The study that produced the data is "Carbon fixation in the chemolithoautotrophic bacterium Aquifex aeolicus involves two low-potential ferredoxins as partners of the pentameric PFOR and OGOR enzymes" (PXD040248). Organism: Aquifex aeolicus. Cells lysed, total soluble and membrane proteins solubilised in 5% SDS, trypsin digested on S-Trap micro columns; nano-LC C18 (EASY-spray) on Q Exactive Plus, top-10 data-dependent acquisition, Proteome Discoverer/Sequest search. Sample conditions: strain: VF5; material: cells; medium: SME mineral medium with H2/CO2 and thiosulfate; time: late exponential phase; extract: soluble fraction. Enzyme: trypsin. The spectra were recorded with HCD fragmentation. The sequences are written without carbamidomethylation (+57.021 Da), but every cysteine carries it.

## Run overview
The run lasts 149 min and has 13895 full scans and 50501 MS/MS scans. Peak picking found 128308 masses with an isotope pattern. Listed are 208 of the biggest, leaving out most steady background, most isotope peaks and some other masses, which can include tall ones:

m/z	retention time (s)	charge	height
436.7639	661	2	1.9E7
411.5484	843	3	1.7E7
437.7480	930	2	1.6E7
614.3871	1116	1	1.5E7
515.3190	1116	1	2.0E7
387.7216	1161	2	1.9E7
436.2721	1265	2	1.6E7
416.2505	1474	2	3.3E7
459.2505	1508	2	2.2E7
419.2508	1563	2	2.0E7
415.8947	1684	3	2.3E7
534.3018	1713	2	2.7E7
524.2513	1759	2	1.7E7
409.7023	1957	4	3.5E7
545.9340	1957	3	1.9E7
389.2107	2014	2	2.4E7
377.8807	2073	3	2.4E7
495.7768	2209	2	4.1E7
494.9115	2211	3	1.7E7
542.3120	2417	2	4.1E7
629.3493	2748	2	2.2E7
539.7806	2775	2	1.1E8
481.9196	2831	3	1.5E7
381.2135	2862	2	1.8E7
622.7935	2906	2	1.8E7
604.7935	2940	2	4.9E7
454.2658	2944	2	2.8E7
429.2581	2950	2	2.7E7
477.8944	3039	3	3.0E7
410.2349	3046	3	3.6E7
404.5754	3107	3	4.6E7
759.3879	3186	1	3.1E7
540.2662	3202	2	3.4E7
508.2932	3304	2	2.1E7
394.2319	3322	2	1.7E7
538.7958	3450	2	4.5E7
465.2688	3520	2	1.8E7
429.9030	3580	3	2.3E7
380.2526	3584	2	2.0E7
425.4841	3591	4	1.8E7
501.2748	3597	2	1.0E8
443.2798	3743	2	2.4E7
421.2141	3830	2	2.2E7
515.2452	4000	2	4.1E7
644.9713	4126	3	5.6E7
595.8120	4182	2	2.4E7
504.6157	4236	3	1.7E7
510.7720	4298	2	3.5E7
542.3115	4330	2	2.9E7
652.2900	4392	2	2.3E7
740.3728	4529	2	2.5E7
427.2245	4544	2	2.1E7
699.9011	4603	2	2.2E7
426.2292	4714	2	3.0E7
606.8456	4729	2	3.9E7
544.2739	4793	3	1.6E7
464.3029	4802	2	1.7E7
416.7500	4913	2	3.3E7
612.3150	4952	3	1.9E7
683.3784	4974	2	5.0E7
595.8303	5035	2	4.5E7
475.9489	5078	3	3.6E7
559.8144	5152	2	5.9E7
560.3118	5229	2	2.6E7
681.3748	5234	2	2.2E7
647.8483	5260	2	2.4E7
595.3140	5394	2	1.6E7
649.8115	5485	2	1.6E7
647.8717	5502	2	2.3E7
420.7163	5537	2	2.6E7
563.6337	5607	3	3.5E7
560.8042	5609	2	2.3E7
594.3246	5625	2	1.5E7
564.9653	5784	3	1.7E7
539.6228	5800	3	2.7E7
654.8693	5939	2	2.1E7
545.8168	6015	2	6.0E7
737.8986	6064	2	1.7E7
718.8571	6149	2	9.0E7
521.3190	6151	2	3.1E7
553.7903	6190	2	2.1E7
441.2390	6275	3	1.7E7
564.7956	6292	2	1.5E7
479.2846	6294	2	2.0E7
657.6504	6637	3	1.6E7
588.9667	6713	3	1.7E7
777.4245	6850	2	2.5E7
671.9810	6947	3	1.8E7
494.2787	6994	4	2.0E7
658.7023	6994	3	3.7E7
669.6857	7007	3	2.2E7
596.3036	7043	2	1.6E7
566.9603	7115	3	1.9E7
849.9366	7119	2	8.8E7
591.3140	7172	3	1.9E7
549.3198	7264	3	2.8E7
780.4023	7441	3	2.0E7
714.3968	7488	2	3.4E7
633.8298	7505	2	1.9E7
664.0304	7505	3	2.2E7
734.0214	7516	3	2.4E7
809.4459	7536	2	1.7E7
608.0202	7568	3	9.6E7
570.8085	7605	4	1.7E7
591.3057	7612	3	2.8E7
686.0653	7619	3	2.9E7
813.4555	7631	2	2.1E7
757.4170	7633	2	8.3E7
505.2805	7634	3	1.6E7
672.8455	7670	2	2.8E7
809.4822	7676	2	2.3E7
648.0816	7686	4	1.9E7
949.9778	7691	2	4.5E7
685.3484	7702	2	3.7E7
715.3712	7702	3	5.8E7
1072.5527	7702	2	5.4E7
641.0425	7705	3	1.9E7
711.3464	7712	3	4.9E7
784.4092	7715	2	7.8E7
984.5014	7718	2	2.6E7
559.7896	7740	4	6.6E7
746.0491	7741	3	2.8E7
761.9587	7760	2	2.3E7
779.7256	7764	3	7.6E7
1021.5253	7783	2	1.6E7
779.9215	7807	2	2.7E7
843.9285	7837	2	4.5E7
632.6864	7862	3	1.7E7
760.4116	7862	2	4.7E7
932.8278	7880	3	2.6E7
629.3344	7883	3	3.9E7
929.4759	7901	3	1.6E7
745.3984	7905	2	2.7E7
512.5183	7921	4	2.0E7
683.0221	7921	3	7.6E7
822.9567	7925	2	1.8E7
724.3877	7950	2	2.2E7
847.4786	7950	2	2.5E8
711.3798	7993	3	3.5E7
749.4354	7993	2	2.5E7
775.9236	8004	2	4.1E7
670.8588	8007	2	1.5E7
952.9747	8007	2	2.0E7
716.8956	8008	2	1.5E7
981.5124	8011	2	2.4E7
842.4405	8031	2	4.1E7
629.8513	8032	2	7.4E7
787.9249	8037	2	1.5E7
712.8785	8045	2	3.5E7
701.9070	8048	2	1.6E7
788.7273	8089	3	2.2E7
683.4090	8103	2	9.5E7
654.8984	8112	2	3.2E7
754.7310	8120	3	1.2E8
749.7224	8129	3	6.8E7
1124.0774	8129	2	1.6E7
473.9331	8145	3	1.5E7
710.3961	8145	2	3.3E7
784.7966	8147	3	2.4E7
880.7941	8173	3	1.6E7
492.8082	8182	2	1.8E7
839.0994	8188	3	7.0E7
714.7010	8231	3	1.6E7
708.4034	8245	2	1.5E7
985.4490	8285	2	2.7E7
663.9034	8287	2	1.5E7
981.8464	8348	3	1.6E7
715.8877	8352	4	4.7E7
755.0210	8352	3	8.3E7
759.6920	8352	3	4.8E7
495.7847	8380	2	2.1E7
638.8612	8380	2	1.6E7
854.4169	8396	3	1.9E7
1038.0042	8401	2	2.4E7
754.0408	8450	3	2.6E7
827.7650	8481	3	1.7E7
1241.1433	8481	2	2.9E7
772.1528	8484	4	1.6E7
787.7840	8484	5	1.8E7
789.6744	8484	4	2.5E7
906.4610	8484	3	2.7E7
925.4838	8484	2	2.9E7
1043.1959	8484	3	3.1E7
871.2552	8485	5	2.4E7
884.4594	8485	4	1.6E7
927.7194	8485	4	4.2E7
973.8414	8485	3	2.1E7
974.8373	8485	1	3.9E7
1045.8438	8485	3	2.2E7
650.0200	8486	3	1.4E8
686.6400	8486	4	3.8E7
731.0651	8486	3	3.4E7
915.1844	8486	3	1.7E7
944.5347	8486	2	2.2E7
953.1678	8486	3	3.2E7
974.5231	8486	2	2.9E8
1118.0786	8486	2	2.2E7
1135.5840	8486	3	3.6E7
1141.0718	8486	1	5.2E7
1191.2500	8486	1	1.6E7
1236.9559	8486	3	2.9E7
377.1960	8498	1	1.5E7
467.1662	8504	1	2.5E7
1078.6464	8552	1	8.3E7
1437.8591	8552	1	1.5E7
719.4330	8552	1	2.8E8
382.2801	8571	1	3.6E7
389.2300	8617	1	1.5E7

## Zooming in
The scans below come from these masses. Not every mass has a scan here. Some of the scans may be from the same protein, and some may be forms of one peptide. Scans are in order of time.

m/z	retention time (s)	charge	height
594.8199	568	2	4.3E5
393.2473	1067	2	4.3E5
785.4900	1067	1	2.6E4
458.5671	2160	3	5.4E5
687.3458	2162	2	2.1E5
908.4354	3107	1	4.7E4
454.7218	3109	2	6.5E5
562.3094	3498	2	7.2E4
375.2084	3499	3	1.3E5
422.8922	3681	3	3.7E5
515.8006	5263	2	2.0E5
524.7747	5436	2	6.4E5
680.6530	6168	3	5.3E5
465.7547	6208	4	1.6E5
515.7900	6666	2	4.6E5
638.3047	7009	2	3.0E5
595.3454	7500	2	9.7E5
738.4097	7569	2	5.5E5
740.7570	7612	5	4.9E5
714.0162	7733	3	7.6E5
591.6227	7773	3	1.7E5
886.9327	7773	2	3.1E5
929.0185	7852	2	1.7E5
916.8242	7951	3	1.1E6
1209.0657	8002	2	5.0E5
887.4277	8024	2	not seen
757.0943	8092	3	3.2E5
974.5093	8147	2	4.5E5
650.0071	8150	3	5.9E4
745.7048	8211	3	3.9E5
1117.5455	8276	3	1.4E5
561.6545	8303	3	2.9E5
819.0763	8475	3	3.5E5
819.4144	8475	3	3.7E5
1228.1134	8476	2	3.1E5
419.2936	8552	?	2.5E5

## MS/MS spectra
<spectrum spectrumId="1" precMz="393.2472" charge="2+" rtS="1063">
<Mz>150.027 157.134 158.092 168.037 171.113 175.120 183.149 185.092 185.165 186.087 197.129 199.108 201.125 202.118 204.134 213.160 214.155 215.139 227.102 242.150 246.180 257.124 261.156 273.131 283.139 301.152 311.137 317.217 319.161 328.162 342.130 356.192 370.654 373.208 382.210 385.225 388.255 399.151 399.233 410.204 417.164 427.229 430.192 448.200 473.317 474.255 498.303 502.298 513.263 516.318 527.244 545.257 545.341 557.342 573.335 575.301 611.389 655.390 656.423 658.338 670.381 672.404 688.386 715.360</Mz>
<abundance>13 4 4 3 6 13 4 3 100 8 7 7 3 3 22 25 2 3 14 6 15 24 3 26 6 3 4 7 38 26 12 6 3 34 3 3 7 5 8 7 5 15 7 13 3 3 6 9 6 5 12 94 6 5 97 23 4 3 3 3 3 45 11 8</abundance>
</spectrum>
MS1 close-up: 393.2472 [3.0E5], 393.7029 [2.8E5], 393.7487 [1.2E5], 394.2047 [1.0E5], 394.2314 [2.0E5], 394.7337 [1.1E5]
Fragment assignments:
- y2 +VK, 246.180
- y3 +A, 317.217
- y4 +A, 388.255
- y5 +N, 502.298
- y6 +A, 573.335
- y7 +V, 672.404
- b2 +IV, 213.160
- a2, 185.165
- internal-AAV, 242.150
- internal-ANA, 257.124
- internal-ANAA, 328.162
- internal-VANA, 356.192
Peptide call: IVANAAVK (99%)

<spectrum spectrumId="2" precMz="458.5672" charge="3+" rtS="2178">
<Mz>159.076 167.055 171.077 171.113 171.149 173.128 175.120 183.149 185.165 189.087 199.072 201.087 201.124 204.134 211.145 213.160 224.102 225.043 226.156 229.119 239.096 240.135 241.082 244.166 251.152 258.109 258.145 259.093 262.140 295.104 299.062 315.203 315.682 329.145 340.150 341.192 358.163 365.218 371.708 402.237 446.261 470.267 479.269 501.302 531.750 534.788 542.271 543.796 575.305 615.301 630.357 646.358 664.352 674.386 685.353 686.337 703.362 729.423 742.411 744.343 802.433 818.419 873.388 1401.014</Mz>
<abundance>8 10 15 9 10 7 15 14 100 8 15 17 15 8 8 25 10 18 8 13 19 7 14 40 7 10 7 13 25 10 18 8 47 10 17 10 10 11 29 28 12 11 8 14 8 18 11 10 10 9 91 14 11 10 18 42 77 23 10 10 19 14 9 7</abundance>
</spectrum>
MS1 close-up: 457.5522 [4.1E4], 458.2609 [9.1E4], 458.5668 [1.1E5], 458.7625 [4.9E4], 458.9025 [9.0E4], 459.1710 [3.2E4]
Fragment assignments:
- y2 +PK, 244.166
- y3 +A, 315.203
- y4 +S, 402.237
- y5 +V, 501.302
- y5++, 251.152
- y6 +E, 630.357
- y6++, 315.682
- b2 +KE, 258.145
- b5 +EVE, 615.301
- b6 +E, 744.343
- b7 +E, 873.388
- y2-H2O, 226.156
- b2-H2O, 240.135
- internal-EEV-H2O, 340.150
- internal-EEV, 358.163
Peptide call: KEEVEEEVSAPK (90%)

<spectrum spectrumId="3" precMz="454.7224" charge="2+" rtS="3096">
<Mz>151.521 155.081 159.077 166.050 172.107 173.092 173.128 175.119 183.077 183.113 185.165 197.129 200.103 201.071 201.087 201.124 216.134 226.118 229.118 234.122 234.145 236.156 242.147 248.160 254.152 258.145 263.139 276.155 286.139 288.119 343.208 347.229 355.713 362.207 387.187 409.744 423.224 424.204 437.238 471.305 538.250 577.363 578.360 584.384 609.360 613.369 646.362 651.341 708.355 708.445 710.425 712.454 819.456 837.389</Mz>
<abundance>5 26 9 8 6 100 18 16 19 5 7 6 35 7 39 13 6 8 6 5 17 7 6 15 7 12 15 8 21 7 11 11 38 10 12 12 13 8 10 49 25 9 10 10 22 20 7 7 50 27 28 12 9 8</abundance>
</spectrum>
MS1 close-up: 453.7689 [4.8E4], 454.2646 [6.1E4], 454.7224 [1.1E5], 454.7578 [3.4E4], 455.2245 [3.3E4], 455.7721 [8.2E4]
Fragment assignments:
- y2 +EK, 276.155
- y3 +F, 423.224
- y4 +D, 538.250
- y6 +GI, 708.355
- b2 +AE, 201.087
- y2-H2O, 258.145
- b2-H2O, 183.077
- a2, 173.092
- internal-GID, 286.139
Peptide call: AEGIDFEK (99%)

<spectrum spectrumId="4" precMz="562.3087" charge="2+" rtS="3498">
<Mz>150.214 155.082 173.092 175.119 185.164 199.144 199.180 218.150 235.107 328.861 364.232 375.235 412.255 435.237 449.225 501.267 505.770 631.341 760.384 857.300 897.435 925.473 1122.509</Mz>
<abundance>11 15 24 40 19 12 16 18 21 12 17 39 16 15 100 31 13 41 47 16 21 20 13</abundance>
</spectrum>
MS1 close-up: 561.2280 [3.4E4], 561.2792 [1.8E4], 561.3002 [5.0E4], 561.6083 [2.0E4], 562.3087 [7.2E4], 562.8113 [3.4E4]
Fragment assignments:
- y1 +R, 175.119
- y5, 631.341
- y6 +E, 760.384
- y7 +H, 897.435
- y7++, 449.225
- y8++ +L, 505.770
- b3 +LLH, 364.232
- a2, 199.180
Peptide call: LLHEVIEDR (99%)

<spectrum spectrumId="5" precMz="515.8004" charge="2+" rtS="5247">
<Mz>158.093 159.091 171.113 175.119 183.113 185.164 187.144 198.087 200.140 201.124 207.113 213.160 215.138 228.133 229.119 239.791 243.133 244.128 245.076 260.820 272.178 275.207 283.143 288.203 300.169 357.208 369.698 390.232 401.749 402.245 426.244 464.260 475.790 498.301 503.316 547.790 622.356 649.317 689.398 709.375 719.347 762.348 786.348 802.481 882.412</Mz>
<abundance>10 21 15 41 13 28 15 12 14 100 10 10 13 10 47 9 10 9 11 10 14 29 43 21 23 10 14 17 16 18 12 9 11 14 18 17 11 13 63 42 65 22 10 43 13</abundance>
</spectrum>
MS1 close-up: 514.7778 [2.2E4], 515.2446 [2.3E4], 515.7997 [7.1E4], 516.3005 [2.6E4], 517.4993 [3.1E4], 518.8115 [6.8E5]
Fragment assignments:
- y2 +KK, 275.207
- y3 +D, 390.232
- y4 +I, 503.316
- y5 +W, 689.398
- y6 +L, 802.481
- y6++, 401.749
- b2 +DL, 229.119
- a2, 201.124
- imm. W, 159.091
Peptide call: DLLWIDKK (99%)

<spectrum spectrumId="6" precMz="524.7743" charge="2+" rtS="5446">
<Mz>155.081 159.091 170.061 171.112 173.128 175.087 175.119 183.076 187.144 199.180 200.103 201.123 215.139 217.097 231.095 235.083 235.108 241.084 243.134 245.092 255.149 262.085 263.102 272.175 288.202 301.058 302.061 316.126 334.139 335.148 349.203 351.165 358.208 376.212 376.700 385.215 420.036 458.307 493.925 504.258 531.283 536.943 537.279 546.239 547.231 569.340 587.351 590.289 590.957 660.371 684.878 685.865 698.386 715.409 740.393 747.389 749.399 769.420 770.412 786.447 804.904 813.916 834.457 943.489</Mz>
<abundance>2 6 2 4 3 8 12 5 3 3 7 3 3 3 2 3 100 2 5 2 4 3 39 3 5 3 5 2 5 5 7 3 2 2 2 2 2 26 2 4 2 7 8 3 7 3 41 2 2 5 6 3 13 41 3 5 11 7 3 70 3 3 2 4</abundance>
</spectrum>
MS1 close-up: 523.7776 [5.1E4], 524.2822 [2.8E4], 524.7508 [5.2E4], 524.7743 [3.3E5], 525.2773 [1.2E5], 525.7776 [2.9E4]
Fragment assignments:
- y1 +R, 175.119
- y2 +L, 288.202
- y4 +GL, 458.307
- y5 +E, 587.351
- y6 +Q, 715.409
- y6++, 358.208
- y7 +A, 786.447
- b2 +DF, 263.102
- b3 +A, 334.139
- y5-H2O, 569.340
- y6-NH3, 698.386
- y6-H2O++, 349.203
- y7-NH3, 769.420
- y7-NH3++, 385.215
- b2-H2O, 245.092
- b3-H2O, 316.126
- a2, 235.108
- internal-GL, 171.112
- internal-AQ, 200.103
Peptide call: DFAQEGLLR (99%)

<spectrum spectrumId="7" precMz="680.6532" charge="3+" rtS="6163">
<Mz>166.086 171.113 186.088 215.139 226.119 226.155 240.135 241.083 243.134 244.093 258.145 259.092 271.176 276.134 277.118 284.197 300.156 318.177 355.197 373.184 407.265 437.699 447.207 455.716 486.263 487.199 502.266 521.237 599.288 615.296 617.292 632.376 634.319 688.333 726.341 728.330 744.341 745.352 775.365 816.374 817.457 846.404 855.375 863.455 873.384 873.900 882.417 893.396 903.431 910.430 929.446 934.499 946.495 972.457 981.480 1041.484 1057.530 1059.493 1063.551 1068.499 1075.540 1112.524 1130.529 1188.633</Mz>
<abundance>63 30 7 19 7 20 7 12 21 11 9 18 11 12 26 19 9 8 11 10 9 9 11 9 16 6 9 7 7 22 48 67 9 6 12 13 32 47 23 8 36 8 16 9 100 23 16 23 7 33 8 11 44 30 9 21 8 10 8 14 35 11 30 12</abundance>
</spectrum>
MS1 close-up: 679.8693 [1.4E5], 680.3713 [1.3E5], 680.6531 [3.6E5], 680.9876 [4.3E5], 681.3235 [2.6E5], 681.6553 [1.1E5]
Against scan 2, the neutral mass is about 666.26 Da heavier. Shared peaks include that scan's b2, b5, b6 and b7. Shifted by that mass: scan 2's y2 to 910.430 (y7 here), y3 to 981.480 (y8 here), y4 to 1068.499 (y9 here).
Fragment assignments:
- y1 +F, 166.086
- y7, 910.430
- y7++, 455.716
- y8 +A, 981.480
- y9 +S, 1068.499
- b2 +KE, 258.145
- b4 +EV, 486.263
- b5 +E, 615.296
- b6 +E, 744.341
- b7 +E, 873.384
- b8 +V, 972.457
- b9 +S, 1059.493
- b10 +A, 1130.529
- b15++, 873.900
- y2-H2O, 276.134
- y2-NH3, 277.118
- y7-NH3, 893.396
- y7-NH3++, 447.207
- b2-H2O, 240.135
- b6-H2O, 726.341
- b7-H2O, 855.375
- b9-H2O, 1041.484
- b9-H2O++, 521.237
- b10-H2O, 1112.524
- internal-PK, 226.155
- internal-EE-H2O, 241.083
- internal-DQ, 244.093
- internal-EE, 259.092
- internal-PKE, 355.197
- internal-PKEF, 502.266
- internal-PKEFD, 617.292
- internal-PKEFDQ, 745.352
Peptide call: KEEVEEEVSAPKEFDQF (99%)

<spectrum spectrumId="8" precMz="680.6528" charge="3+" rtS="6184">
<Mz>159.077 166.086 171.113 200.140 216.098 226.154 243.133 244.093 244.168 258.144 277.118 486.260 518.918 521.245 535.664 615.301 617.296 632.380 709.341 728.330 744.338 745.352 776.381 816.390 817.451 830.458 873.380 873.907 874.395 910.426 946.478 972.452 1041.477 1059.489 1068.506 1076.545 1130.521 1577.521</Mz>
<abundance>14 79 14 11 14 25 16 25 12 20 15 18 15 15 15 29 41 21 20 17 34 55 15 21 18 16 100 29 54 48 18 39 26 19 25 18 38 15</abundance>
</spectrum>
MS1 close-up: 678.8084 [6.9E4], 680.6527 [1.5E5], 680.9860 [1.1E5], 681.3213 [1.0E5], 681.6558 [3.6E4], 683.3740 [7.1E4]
Same precursor as scan 7 and at about the same time. The peaks in common include scan 7's b7, b8, b9, b10, b15++, y1, y7 and y9.
Fragment assignments:
- y1 +F, 166.086
- y7, 910.426
- y9 +SA, 1068.506
- b2 +KE, 258.144
- b4 +EV, 486.260
- b5 +E, 615.301
- b6 +E, 744.338
- b7 +E, 873.380
- b8 +V, 972.452
- b9 +S, 1059.489
- b10 +A, 1130.521
- b14++, 816.390
- b15++ +D, 873.907
- y2-NH3, 277.118
- b9-H2O, 1041.477
- b9-H2O++, 521.245
- internal-SA, 159.077
- internal-DQ-CO, 216.098
- internal-PK, 226.154
- internal-DQ, 244.093
- internal-PKEFD, 617.296
- internal-PKEFDQ, 745.352
Peptide call: KEEVEEEVSAPKEFDQF (99%)

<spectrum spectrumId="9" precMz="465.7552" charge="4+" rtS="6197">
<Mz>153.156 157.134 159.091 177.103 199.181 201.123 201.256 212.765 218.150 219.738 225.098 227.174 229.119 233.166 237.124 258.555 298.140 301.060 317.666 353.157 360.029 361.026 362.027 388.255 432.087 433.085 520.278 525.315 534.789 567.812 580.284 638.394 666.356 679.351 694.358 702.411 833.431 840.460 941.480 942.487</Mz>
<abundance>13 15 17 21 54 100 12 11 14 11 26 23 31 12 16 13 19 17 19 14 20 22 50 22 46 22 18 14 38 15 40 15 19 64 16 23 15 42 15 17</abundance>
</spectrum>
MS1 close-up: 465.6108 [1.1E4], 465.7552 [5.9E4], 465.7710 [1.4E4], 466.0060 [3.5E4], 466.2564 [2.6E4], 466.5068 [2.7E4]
Fragment assignments:
- y2 +AK, 218.150
- y4 +GI, 388.255
- y5 +H, 525.315
- y6 +L, 638.394
- y8 +SD, 840.460
- y10++ +DI, 534.789
- b2 +SH, 225.098
- b3 +Q, 353.157
- b5 +LN, 580.284
- b6 +V, 679.351
- y2-NH3, 201.123
Peptide call: SHQLNVIDISDLHGIAK (99%)

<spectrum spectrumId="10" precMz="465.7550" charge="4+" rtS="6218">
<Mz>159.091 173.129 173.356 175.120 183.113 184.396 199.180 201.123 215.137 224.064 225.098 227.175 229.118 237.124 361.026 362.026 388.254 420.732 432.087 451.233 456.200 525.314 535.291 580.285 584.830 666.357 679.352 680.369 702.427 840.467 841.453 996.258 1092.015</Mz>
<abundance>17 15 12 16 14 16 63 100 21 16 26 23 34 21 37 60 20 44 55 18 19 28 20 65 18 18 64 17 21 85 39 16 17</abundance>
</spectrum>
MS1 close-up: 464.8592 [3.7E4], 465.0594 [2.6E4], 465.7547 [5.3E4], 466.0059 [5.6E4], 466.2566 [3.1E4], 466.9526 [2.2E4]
The same precursor as scan 9 and at about the same time. Recurring here: scan 9's b2, b5, b6, y4 and y5.
Fragment assignments:
- y4, 388.254
- y5 +H, 525.314
- y8++ +SDL, 420.732
- b2 +SH, 225.098
- b5 +QLN, 580.285
- b6 +V, 679.352
- y2-NH3, 201.123
- internal-ID, 229.118
Peptide call: SHQLNVIDISDLHGIAK (90%)

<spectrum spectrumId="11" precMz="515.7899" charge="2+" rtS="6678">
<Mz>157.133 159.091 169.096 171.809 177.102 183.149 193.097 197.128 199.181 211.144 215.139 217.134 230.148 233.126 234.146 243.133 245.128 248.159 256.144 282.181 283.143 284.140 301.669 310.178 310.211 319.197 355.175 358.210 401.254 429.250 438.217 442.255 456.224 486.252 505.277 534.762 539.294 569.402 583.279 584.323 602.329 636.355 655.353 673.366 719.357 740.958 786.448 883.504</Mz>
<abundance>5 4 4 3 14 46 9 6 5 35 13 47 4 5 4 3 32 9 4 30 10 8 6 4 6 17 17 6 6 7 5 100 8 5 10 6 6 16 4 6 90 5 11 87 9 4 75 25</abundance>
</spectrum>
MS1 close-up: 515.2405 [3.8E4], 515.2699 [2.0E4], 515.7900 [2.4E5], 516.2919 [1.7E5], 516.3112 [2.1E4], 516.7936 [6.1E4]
Fragment assignments:
- y2 +TK, 248.159
- y3 +A, 319.197
- y4 +W, 505.277
- y5 +P, 602.329
- y5++, 301.669
- y6 +A, 673.366
- y7 +L, 786.448
- y8 +P, 883.504
- y8++, 442.255
- b2 +FP, 245.128
- b3 +L, 358.210
- b4 +A, 429.250
- y2-H2O, 230.148
- y5-H2O, 584.323
- y6-H2O, 655.353
- a2, 217.134
- a4, 401.254
- internal-AP, 169.096
- internal-PL-CO, 183.149
- internal-PL, 211.144
- internal-PW-CO, 256.144
- internal-PLA, 282.181
- internal-PW, 284.140
- internal-APW, 355.175
- internal-PWAT, 456.224
- internal-PLAPWA, 636.355
- imm. W, 159.091
Peptide call: FPLAPWATK (99%)

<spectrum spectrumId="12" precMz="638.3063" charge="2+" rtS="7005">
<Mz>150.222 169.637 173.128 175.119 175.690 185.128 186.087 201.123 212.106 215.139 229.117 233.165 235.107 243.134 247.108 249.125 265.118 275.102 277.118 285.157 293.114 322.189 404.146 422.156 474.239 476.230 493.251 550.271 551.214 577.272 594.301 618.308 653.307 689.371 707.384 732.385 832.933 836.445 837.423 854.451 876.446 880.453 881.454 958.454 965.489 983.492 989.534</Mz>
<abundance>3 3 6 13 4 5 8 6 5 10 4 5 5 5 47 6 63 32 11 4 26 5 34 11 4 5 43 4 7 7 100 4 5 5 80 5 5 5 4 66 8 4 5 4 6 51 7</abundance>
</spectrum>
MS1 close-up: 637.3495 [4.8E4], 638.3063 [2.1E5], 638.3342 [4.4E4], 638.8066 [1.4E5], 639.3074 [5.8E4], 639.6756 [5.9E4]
Fragment assignments:
- y1 +R, 175.119
- y2 +F, 322.189
- y4 +GN, 493.251
- y5 +T, 594.301
- y6 +L, 707.384
- y7 +F, 854.451
- y8 +E, 983.492
- b2 +EY, 293.114
- b3 +E, 422.156
- y4-NH3, 476.230
- y5-NH3, 577.272
- y6-H2O, 689.371
- y7-H2O, 836.445
- y7-NH3, 837.423
- y8-H2O, 965.489
- b2-H2O, 275.102
- b3-H2O, 404.146
- b4-H2O, 551.214
- a2, 265.118
- internal-LT, 215.139
- internal-EF-CO, 249.125
- internal-EF, 277.118
Peptide call: EYEFLTGNFR (99%)

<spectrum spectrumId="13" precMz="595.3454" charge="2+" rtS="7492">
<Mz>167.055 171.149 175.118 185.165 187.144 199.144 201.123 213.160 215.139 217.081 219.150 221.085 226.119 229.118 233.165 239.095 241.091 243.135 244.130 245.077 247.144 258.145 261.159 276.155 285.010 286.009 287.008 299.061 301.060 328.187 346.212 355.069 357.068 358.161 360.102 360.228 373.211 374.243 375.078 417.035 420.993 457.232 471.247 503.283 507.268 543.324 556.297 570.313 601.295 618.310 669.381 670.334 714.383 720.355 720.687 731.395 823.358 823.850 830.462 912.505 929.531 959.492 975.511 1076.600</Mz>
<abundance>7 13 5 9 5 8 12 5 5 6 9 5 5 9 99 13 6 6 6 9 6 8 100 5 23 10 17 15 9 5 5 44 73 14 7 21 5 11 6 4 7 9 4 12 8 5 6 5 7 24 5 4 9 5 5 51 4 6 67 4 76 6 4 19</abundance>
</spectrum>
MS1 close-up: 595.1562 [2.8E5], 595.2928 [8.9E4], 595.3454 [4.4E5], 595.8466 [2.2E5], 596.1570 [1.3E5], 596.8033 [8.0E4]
Fragment assignments:
- y3 +LNK, 374.243
- y4 +E, 503.283
- y5 +D, 618.310
- y6 +L, 731.395
- y7 +V, 830.462
- y9 +FV, 1076.600
- b2 +IF, 261.159
- b3 +V, 360.228
- b8, 929.531
- y2-NH3, 244.130
- y8-NH3, 912.505
- a2, 233.165
- internal-VV-CO, 171.149
- internal-VL-CO, 185.165
- internal-VV, 199.144
- internal-LD-CO, 201.123
- internal-VL, 213.160
- internal-EL-CO, 215.139
- internal-DE-CO, 217.081
- internal-FV-CO, 219.150
- internal-LD, 229.118
- internal-EL, 243.135
- internal-DE, 245.077
- internal-FV, 247.144
- internal-VLD, 328.187
- internal-FVV, 346.212
- internal-LDE, 358.161
- internal-VLDE, 457.232
- internal-LDEL, 471.247
Peptide call: IFVVLDELNK (99%)

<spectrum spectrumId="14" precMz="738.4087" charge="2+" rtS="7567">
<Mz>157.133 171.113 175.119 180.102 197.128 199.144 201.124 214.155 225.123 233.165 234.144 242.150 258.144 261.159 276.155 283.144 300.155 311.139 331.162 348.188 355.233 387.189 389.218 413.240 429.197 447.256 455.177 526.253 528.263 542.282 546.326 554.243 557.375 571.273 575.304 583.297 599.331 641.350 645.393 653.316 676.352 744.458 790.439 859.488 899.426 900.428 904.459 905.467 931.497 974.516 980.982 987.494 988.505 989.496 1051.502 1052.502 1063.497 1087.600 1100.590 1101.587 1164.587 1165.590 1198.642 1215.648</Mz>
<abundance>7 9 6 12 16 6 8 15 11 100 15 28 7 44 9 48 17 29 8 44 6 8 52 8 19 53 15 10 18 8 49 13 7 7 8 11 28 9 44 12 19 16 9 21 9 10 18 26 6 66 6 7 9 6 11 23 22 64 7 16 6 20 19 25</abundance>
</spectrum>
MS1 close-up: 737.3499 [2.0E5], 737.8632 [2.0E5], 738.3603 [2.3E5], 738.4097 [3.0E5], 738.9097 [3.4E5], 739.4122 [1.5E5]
Fragment assignments:
- y2 +SK, 234.144
- y3 +N, 348.188
- y4 +V, 447.256
- y5 +V, 546.326
- y6 +V, 645.393
- y7 +V, 744.458
- y8 +D, 859.488
- y9 +D, 974.516
- y10 +L, 1087.600
- y11 +Q, 1215.648
- b2 +FL, 261.159
- b3 +Q, 389.218
- y3-NH3, 331.162
- y11-NH3, 1198.642
- a2, 233.165
- internal-VV, 199.144
- internal-LQ-CO, 214.155
- internal-LQ, 242.150
- internal-LQL, 355.233
- internal-DVVV, 413.240
- internal-DDVV, 429.197
Peptide call: FLQLDDVVVVNSK (99%)

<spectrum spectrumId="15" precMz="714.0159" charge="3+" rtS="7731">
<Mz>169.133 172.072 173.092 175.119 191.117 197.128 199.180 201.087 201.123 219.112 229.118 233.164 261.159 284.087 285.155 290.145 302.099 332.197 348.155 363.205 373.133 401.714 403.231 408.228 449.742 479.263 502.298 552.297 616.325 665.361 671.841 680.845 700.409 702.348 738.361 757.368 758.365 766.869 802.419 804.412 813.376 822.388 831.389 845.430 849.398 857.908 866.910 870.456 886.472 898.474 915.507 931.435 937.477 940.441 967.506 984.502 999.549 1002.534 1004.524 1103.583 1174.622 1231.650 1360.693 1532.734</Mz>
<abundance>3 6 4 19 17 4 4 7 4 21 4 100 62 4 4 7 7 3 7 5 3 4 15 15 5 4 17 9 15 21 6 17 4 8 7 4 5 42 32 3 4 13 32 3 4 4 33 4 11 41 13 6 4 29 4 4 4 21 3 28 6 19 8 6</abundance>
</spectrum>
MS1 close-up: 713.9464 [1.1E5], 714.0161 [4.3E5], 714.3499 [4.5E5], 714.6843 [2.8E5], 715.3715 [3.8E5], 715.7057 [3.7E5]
Fragment assignments:
- y1 +R, 175.119
- y2 +D, 290.145
- y3 +I, 403.231
- y4 +V, 502.298
- y5 +Y, 665.361
- y6 +H, 802.419
- y6++, 401.714
- y7 +L, 915.507
- y8 +S, 1002.534
- y9 +T, 1103.583
- y9++, 552.297
- y10 +A, 1174.622
- y11 +G, 1231.650
- y11++, 616.325
- y12 +E, 1360.693
- y12++, 680.845
- y13++ +D, 738.361
- y14 +G, 1532.734
- y14++, 766.869
- y15++ +E, 831.389
- y16++ +A, 866.910
- y17++ +F, 940.441
- b2 +FL, 261.159
- b3 +F, 408.228
- b4 +A, 479.263
- y7-NH3, 898.474
- y7-NH3++, 449.742
- y12-H2O++, 671.841
- y14-NH3++, 758.365
- y15-H2O++, 822.388
- y16-H2O++, 857.908
- y17-H2O++, 931.435
- a2, 233.164
- internal-AT, 173.092
- internal-FA-CO, 191.117
- internal-AE, 201.087
- internal-SL, 201.123
- internal-FA, 219.112
- internal-ID, 229.118
- internal-EGD-H2O, 284.087
- internal-EGD, 302.099
- internal-LFA, 332.197
- internal-FAE, 348.155
- internal-AEGD, 373.133
Peptide call: FLFAEGDEGATSLHYVIDR (99%)

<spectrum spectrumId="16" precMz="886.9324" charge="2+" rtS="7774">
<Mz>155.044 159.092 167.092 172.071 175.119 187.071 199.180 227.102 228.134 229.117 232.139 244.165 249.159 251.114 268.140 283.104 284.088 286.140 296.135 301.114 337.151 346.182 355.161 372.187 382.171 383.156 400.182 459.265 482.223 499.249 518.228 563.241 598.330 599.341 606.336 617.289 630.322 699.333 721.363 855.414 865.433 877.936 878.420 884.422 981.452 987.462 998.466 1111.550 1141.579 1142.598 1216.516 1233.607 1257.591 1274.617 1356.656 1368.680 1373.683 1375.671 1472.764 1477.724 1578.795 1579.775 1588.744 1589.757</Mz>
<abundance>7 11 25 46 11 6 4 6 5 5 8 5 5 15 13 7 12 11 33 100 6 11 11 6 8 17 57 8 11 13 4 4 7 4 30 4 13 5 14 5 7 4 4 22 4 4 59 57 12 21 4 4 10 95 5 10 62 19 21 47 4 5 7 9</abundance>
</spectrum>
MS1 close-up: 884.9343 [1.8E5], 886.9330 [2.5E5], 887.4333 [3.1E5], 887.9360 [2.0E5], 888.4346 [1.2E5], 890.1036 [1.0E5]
Fragment assignments:
- y1 +R, 175.119
- y2 +G, 232.139
- y3 +N, 346.182
- y4 +I, 459.265
- y5 +F, 606.336
- y6 +D, 721.363
- y7 +Y, 884.422
- y8 +N, 998.466
- y9 +L, 1111.550
- y10 +Y, 1274.617
- y11 +V, 1373.683
- y12 +V, 1472.764
- b2 +NG, 172.071
- b3 +E, 301.114
- b4 +V, 400.182
- b5 +V, 499.249
- y8-NH3, 981.452
- y10-NH3, 1257.591
- y11-NH3, 1356.656
- b2-NH3, 155.044
- b3-H2O, 283.104
- b3-NH3, 284.088
- b4-H2O, 382.171
- b4-NH3, 383.156
- b5-NH3, 482.223
- a4, 372.187
- precursor-H2O++, 877.936
- precursor-NH3++, 878.420
- internal-GE, 187.071
- internal-LN, 228.134
- internal-EV, 229.117
- internal-GEV, 286.140
Peptide call: NGEVVYLNYDFINGR (99%)

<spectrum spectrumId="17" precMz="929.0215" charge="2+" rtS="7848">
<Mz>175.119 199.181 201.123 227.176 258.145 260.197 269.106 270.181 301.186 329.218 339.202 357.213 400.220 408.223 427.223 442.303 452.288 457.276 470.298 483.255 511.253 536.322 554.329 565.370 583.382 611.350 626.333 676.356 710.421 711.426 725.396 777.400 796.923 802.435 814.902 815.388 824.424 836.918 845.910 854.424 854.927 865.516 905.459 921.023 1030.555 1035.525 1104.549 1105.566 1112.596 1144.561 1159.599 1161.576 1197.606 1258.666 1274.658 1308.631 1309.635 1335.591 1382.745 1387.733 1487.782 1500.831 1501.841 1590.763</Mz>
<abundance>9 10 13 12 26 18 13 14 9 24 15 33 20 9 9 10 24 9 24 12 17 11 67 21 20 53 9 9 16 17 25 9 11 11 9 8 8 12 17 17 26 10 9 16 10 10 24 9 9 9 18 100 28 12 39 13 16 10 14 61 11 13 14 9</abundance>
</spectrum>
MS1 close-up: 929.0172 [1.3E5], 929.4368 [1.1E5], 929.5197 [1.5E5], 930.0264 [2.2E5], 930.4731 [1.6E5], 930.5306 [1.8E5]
Fragment assignments:
- y6, 676.356
- y7 +T, 777.400
- y8 +Q, 905.459
- y10 +AQ, 1104.549
- y11 +G, 1161.576
- y12 +I, 1274.658
- y13 +L, 1387.733
- y14 +I, 1500.831
- b2 +SL, 201.123
- b3 +G, 258.145
- b4 +V, 357.213
- b5 +I, 470.298
- b6 +L, 583.382
- b4-H2O, 339.202
- b5-H2O, 452.288
- b6-H2O, 565.370
- a4, 329.218
- a5, 442.303
- internal-LGV, 270.181
- y14 isotope, 1501.841
Peptide call: SLGVILIGAQQTASEIEK (98%)

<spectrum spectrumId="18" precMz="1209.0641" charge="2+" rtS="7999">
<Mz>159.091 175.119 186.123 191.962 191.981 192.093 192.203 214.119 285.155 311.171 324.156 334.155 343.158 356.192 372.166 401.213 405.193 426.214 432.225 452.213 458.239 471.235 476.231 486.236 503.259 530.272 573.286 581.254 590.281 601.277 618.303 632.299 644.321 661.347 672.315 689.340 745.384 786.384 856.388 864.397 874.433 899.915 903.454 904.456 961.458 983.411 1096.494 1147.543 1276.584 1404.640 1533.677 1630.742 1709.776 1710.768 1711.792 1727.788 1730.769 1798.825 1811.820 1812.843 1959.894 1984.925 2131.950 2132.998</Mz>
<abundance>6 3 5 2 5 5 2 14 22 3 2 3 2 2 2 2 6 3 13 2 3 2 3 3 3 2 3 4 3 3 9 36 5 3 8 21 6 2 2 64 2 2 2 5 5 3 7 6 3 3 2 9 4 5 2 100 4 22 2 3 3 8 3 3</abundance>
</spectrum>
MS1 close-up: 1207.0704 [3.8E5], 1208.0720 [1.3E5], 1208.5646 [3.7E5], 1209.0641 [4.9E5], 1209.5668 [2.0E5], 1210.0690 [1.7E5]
Fragment assignments:
- y1 +R, 175.119
- y6, 632.299
- y7 +I, 745.384
- y8 +E, 874.433
- y9 +S, 961.458
- y10 +W, 1147.543
- y11 +E, 1276.584
- y12 +Q, 1404.640
- y13 +E, 1533.677
- y14 +P, 1630.742
- y15 +P, 1727.788
- y15++, 864.397
- y16 +A, 1798.825
- y16++, 899.915
- b2 +NV, 214.119
- b3 +A, 285.155
- b4 +F, 432.225
- b5 +W, 618.303
- b6 +A, 689.340
- y15-H2O, 1709.776
- y15-NH3, 1710.768
- b5-NH3, 601.277
- b6-NH3, 672.315
- a2, 186.123
- a6, 661.347
- internal-PPE, 324.156
- internal-FW, 334.155
- internal-AFW, 405.193
- internal-PPEQ, 452.213
- internal-AFWA, 476.231
- internal-PPEQE, 581.254
- imm. W, 159.091
Peptide call: NVAFWAPPEQEWSEIPSSGER via the M+1 peak (99%)

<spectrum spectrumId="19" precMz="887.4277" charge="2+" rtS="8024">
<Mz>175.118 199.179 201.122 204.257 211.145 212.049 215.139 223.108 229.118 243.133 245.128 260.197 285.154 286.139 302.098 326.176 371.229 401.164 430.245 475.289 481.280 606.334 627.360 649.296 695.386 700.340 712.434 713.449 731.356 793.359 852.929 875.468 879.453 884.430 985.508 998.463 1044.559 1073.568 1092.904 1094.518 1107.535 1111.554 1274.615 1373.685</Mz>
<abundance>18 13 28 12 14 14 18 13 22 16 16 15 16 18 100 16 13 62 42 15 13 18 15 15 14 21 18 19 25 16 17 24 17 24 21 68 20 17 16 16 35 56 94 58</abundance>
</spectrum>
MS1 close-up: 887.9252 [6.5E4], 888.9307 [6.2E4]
Compared with scan 16, this peptide measures about 0.99 Da heavier. Shared peaks include scan 16's y1, y5, y7, y8, y9, y10 and y11. Moved by the same mass: that scan's b3 to 302.098, b4 to 401.164.
Fragment assignments:
- y1 +R, 175.118
- y5, 606.334
- y7 +YD, 884.430
- y8 +N, 998.463
- y9 +L, 1111.554
- y10 +Y, 1274.615
- y11 +V, 1373.685
- b3 +N[Deamidated]GE, 302.098
- b4 +V, 401.164
- y9-NH3, 1094.518
- internal-EV-CO, 201.122
- internal-EV, 229.118
- internal-ING, 285.154
- internal-GEV, 286.139
- internal-VVYL, 475.289
Peptide call: N[Deamidated]GEVVYLNYDFINGR (90%)

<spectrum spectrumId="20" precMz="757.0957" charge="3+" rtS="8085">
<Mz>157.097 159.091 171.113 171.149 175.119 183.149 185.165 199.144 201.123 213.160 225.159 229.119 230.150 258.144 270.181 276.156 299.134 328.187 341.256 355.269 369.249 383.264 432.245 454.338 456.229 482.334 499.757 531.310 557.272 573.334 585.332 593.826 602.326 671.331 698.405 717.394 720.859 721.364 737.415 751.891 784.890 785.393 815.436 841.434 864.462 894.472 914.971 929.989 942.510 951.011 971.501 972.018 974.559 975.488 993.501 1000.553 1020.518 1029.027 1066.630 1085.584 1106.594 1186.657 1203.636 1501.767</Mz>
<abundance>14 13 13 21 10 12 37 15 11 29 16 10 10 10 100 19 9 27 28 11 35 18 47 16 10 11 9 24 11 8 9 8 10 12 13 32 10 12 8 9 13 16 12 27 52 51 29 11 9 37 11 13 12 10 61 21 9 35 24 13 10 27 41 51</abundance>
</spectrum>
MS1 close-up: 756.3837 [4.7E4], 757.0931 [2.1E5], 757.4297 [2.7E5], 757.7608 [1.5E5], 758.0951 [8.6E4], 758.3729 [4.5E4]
Fragment assignments:
- y2 +EK, 276.156
- y4 +GV, 432.245
- y5 +V, 531.310
- y6 +W, 717.394
- y7 +F, 864.462
- y8 +E, 993.501
- y9 +L, 1106.594
- y10 +P, 1203.636
- y10++, 602.326
- y13 +PSN, 1501.767
- y14++ +K, 815.436
- y16++ +GT, 894.472
- y17++ +L, 951.011
- y18++ +V, 1000.553
- b2 +VG, 157.097
- b3 +I, 270.181
- b4 +V, 369.249
- b5 +L, 482.334
- b11, 1066.630
- y2-H2O, 258.144
- y8-H2O, 975.488
- y17-NH3++, 942.510
- b12-H2O++, 573.334
- a4, 341.256
- a5, 454.338
- internal-GI, 171.113
- internal-IV-CO, 185.165
- internal-VE-CO, 201.123
- internal-IV, 213.160
- internal-VE, 229.119
- internal-TK, 230.150
- internal-PSN, 299.134
- internal-GIVL, 383.264
- imm. W, 159.091
Peptide call: VGIVLGTKPSNPLEFWVGVEK (90%)

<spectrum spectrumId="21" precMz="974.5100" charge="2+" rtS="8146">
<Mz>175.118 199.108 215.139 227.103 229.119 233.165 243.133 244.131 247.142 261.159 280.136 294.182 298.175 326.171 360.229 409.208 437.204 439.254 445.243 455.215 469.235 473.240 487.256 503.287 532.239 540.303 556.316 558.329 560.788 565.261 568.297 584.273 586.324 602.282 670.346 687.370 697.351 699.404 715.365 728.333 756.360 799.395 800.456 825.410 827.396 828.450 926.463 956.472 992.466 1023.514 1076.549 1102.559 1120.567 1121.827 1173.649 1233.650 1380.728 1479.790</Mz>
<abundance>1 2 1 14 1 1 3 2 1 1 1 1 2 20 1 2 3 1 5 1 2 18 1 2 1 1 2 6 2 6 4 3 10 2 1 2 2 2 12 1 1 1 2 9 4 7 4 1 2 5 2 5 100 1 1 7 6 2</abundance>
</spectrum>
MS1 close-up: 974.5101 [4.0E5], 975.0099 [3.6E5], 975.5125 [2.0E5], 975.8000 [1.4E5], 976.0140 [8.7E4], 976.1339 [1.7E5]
Fragment assignments:
- y2 +FK, 294.182
- y4 +YV, 556.316
- y7 +PGD, 825.410
- y8 +T, 926.463
- y9 +P, 1023.514
- y10 +P, 1120.567
- y10++, 560.788
- y11 +I, 1233.650
- y12 +F, 1380.728
- y13 +V, 1479.790
- b2 +IE, 243.133
- b5 +PEV, 568.297
- b6 +F, 715.365
- b7 +I, 828.450
- y10-H2O, 1102.559
- b6-H2O, 697.351
- a2, 215.139
- a5, 540.303
- a6, 687.370
- a7, 800.456
- internal-PT, 199.108
- internal-EP, 227.103
- internal-EV, 229.119
- internal-FI-CO, 233.165
- internal-VF, 247.142
- internal-FI, 261.159
- internal-PEV, 326.171
- internal-VFI, 360.229
- internal-EPEV, 455.215
- internal-PEVF, 473.240
- internal-PGDYV, 532.239
- internal-PPTPGD, 565.261
- internal-PEVFI, 586.324
Peptide call: IEPEVFIPPTPGDYVFK (99%)

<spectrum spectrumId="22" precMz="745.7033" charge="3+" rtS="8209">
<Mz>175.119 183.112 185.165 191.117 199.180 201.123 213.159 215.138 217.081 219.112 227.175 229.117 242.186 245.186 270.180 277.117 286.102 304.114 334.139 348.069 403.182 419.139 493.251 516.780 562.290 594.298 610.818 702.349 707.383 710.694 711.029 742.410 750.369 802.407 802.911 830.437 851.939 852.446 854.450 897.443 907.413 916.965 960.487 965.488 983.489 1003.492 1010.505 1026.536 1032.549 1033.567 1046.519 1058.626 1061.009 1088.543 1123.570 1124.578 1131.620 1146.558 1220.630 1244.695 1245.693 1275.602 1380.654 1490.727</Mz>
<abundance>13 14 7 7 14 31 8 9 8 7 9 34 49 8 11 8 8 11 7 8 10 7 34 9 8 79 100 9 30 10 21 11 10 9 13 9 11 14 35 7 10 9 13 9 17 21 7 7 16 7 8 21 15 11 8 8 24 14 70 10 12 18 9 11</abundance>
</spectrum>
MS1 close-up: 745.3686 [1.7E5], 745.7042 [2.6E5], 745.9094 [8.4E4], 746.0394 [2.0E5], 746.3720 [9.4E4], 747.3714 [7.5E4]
Fragment assignments:
- y1 +R, 175.119
- y4 +GNF, 493.251
- y5 +T, 594.298
- y6 +L, 707.383
- y7 +F, 854.450
- y8 +E, 983.489
- y9 +Y, 1146.558
- y10 +E, 1275.602
- y11++ +K, 702.349
- y12 +S, 1490.727
- y13++ +L, 802.407
- y14++ +V, 851.939
- y17++ +SSE, 1003.492
- y18++ +D, 1061.009
- b2 +LD, 229.117
- b4 +SS, 403.182
- b10, 1088.543
- b12 +YE, 1380.654
- y8-H2O, 965.488
- a2, 201.123
- internal-SSE-H2O, 286.102
- internal-SSE, 304.114
- internal-DSSE, 419.139
- y13++ isotope, 802.911
- y14++ isotope, 852.446
Peptide call: LDSSEVLSKEYEFLTGNFR via the M+1 peak (99%)

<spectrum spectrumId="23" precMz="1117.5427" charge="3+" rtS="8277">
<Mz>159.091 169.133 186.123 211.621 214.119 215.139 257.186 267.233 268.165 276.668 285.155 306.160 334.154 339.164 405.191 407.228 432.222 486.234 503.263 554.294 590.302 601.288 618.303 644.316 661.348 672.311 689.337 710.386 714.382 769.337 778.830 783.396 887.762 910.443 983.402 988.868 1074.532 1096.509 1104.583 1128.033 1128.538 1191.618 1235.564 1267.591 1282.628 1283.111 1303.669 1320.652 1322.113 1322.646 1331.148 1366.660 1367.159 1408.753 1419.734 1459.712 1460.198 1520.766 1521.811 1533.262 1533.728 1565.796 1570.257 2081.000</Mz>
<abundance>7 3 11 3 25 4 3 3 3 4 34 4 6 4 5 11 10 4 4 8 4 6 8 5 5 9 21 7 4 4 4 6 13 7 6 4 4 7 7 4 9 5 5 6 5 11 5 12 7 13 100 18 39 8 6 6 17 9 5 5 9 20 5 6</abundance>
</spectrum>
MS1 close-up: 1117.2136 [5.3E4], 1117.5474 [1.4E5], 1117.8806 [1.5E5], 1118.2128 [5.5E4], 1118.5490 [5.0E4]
Fragment assignments:
- y3 +PYK, 407.228
- y4 +F, 554.294
- y6 +GV, 710.386
- y14, 1565.796
- y14++, 783.396
- y18, 2081.000
- y22++, 1282.628
- y23++ +P, 1331.148
- y24++ +A, 1366.660
- y25++ +W, 1459.712
- y26++ +F, 1533.262
- b2 +NV, 214.119
- b3 +A, 285.155
- b4 +F, 432.222
- b5 +W, 618.303
- b6 +A, 689.337
- y23-NH3++, 1322.646
- b6-NH3, 672.311
- a2, 186.123
- a6, 661.348
- internal-FW-CO, 306.160
- internal-FW, 334.154
- internal-AFW, 405.191
- imm. W, 159.091
- y24++ isotope, 1367.159
Peptide call: NVAFWAPPEQEWSEIPSSGERLEGVFPYK via the M+1 peak (90%)

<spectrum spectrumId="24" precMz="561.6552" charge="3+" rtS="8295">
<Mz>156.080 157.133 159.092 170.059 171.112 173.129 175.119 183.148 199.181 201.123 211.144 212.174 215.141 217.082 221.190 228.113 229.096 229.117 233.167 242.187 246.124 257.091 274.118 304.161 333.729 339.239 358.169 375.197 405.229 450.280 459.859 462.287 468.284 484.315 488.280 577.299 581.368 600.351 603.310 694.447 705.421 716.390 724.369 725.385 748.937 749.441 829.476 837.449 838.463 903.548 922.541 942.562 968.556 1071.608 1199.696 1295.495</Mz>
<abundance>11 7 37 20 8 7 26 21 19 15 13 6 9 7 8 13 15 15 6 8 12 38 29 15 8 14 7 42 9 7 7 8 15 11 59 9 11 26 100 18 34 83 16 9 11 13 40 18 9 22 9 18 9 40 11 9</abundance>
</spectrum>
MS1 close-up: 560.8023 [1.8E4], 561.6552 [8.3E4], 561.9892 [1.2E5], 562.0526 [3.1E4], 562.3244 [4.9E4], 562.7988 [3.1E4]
Fragment assignments:
- y1 +R, 175.119
- y2 +E, 304.161
- y3 +A, 375.197
- y4 +I, 488.280
- y5 +D, 603.310
- y6 +L, 716.390
- y7 +L, 829.476
- y8 +I, 942.562
- y9 +E, 1071.608
- y10 +K, 1199.696
- y10++, 600.351
- y12++ +PI, 705.421
- y13++ +S, 748.937
- b2 +WS, 274.118
- y3-NH3, 358.169
- b6-NH3, 724.369
- b7-NH3, 837.449
- a2, 246.124
- internal-PI-CO, 183.148
- internal-LD-CO, 201.123
- internal-PI, 211.144
- internal-LD, 229.117
- internal-IK, 242.187
- internal-PIK, 339.239
- internal-PIKE, 468.284
- internal-IKEI, 484.315
- internal-PIKEI, 581.368
- internal-PIKEIL, 694.447
- imm. W, 159.092
- y13++ isotope, 749.441
Peptide call: WSPIKEILLDIAER (99%)

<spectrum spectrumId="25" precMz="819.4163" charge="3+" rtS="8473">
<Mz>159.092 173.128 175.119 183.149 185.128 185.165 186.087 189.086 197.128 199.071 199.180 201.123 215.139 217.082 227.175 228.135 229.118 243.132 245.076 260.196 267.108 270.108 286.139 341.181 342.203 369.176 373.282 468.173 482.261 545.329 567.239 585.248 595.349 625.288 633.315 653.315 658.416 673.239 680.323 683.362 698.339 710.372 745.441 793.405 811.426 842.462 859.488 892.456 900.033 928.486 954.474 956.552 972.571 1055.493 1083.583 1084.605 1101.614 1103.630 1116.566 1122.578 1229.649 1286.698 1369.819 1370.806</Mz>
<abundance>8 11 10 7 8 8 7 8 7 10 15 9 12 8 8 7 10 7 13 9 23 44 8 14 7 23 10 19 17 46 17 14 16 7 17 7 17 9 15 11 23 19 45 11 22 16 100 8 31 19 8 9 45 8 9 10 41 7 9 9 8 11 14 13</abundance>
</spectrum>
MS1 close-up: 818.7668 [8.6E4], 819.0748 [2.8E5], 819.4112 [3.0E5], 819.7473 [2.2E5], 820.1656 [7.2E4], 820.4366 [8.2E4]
Fragment assignments:
- y2 +LK, 260.196
- y3 +L, 373.282
- y5 +GD, 545.329
- y6 +L, 658.416
- y7 +S, 745.441
- y8 +N, 859.488
- y9 +I, 972.571
- y10 +E, 1101.614
- y11 +Q, 1229.649
- y12 +G, 1286.698
- b2 +ES, 217.082
- b6, 585.248
- b7 +L, 698.339
- b8 +L, 811.426
- b10 +DE, 1055.493
- y8-NH3, 842.462
- y10-NH3, 1084.605
- b2-H2O, 199.071
- b5-H2O, 468.173
- b6-H2O, 567.239
- b7-H2O, 680.323
- b8-H2O, 793.405
- a2, 189.086
- a3, 286.139
- internal-SL-CO, 173.128
- internal-GQ, 186.087
- internal-LL-CO, 199.180
- internal-SL, 201.123
- internal-EI-CO, 215.139
- internal-LL, 227.175
- internal-IN, 228.135
- internal-LD, 229.118
- internal-EI, 243.132
- internal-DE, 245.076
- internal-PGD, 270.108
- internal-LLD, 342.203
- internal-PGDV, 369.176
- internal-PGDVL, 482.261
- internal-PGDVLL, 595.349
Peptide call: ESPGDVLLDENGQEINSLGDLLK via the M+1 peak (95%) / ESPGDVLLDEN[Deamidated]GQEINSLGDLLK (5%)

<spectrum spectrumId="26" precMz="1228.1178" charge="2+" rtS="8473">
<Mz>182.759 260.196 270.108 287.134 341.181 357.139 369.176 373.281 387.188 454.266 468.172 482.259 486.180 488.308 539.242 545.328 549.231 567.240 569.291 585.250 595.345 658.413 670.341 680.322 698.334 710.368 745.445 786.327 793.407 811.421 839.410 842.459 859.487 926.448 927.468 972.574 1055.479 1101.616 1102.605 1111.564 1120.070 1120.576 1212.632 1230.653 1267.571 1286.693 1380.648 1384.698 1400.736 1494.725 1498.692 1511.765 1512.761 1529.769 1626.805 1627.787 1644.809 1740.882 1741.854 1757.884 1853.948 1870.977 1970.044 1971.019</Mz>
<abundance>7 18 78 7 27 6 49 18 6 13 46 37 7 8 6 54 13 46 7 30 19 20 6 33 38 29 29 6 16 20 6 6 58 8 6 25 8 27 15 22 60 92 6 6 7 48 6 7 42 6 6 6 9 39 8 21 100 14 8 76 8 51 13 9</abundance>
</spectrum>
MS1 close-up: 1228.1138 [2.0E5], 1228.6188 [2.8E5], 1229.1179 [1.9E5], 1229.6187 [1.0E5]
Fragment assignments:
- y2 +LK, 260.196
- y3 +L, 373.281
- y4 +D, 488.308
- y5 +G, 545.328
- y6 +L, 658.413
- y7 +S, 745.445
- y8 +N, 859.487
- y9 +I, 972.574
- y10 +E, 1101.616
- y12 +GQ, 1286.693
- y13 +N, 1400.736
- y14 +E, 1529.769
- y15 +D, 1644.809
- y16 +L, 1757.884
- y17 +L, 1870.977
- y18 +V, 1970.044
- y21++ +PGD, 1120.070
- b5, 486.180
- b6 +V, 585.250
- b7 +L, 698.334
- b8 +L, 811.421
- b9 +D, 926.448
- b10 +E, 1055.479
- y8-NH3, 842.459
- y14-H2O, 1511.765
- y14-NH3, 1512.761
- y15-H2O, 1626.805
- y15-NH3, 1627.787
- y17-NH3, 1853.948
- y17-NH3++, 927.468
- y21-NH3++, 1111.564
- b5-H2O, 468.172
- b6-H2O, 567.240
- b7-H2O, 680.322
- b8-H2O, 793.407
- a7, 670.341
- internal-PGD, 270.108
- internal-SPGD, 357.139
- internal-PGDV, 369.176
- internal-PGDVL, 482.259
- internal-PGDVLL, 595.345
- y21++ isotope, 1120.576
Peptide call: ESPGDVLLDENGQEINSLGDLLK (99%)

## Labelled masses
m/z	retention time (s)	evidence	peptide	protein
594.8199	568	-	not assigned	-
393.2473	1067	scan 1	IVANAAVK	Helicase HerA barrel domain-containing protein (O67593)
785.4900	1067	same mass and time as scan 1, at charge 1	IVANAAVK	Helicase HerA barrel domain-containing protein (O67593)
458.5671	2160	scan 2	KEEVEEEVSAPK	Helicase HerA barrel domain-containing protein (O67593)
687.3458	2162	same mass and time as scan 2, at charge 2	KEEVEEEVSAPK	Helicase HerA barrel domain-containing protein (O67593)
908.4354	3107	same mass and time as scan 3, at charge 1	AEGIDFEK	Helicase HerA barrel domain-containing protein (O67593)
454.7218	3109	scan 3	AEGIDFEK	Helicase HerA barrel domain-containing protein (O67593)
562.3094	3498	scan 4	LLHEVIEDR	Helicase HerA barrel domain-containing protein (O67593)
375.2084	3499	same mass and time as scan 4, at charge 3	LLHEVIEDR	Helicase HerA barrel domain-containing protein (O67593)
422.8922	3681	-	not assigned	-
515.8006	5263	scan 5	DLLWIDKK	Helicase HerA barrel domain-containing protein (O67593)
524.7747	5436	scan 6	DFAQEGLLR	Helicase HerA barrel domain-containing protein (O67593)
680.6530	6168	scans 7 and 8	KEEVEEEVSAPKEFDQF	Helicase HerA barrel domain-containing protein (O67593)
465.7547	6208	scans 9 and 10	SHQLNVIDISDLHGIAK	Helicase HerA barrel domain-containing protein (O67593)
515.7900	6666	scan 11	FPLAPWATK	Helicase HerA barrel domain-containing protein (O67593)
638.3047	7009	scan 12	EYEFLTGNFR	Helicase HerA barrel domain-containing protein (O67593)
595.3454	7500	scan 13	IFVVLDELNK	Helicase HerA barrel domain-containing protein (O67593)
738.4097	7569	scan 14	FLQLDDVVVVNSK	Helicase HerA barrel domain-containing protein (O67593)
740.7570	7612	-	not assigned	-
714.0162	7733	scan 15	FLFAEGDEGATSLHYVIDR	Helicase HerA barrel domain-containing protein (O67593)
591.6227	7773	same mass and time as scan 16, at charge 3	NGEVVYLNYDFINGR	Helicase HerA barrel domain-containing protein (O67593)
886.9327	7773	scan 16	NGEVVYLNYDFINGR	Helicase HerA barrel domain-containing protein (O67593)
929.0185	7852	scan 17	SLGVILIGAQQTASEIEK	Helicase HerA barrel domain-containing protein (O67593)
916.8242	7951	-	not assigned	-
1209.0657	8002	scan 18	NVAFWAPPEQEWSEIPSSGER via the M+1 peak	Helicase HerA barrel domain-containing protein (O67593)
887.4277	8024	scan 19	N[Deamidated]GEVVYLNYDFINGR	Helicase HerA barrel domain-containing protein (O67593)
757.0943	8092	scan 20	VGIVLGTKPSNPLEFWVGVEK	Helicase HerA barrel domain-containing protein (O67593)
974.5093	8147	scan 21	IEPEVFIPPTPGDYVFK	Helicase HerA barrel domain-containing protein (O67593)
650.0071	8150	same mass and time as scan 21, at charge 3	IEPEVFIPPTPGDYVFK	Helicase HerA barrel domain-containing protein (O67593)
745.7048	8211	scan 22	LDSSEVLSKEYEFLTGNFR via the M+1 peak	Helicase HerA barrel domain-containing protein (O67593)
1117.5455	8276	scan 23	NVAFWAPPEQEWSEIPSSGERLEGVFPYK via the M+1 peak	Helicase HerA barrel domain-containing protein (O67593)
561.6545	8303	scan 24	WSPIKEILLDIAER	Helicase HerA barrel domain-containing protein (O67593)
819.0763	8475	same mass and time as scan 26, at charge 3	ESPGDVLLDENGQEINSLGDLLK	Helicase HerA barrel domain-containing protein (O67593)
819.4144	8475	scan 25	ESPGDVLLDENGQEINSLGDLLK via the M+1 peak	Helicase HerA barrel domain-containing protein (O67593)
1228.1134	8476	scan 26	ESPGDVLLDENGQEINSLGDLLK	Helicase HerA barrel domain-containing protein (O67593)
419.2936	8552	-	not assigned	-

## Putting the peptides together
- Scans 1, 2, 3, 4, 5, 6, 7, 8, 9, 10, 11, 12, 13, 14, 15, 16, 17, 18, 19, 20, 21, 22, 23, 24, 25 and 26: 22 peptides of Helicase HerA barrel domain-containing protein (aq_1682, O67593). These scans cover residues 3-23, 26-38, 91-115, 133-147, 195-202, 226-254, 259-286, 297-328, 379-395, 420-429, 436-449, 452-469, 471-478, 483-501 and 527-552 of its 552 residues.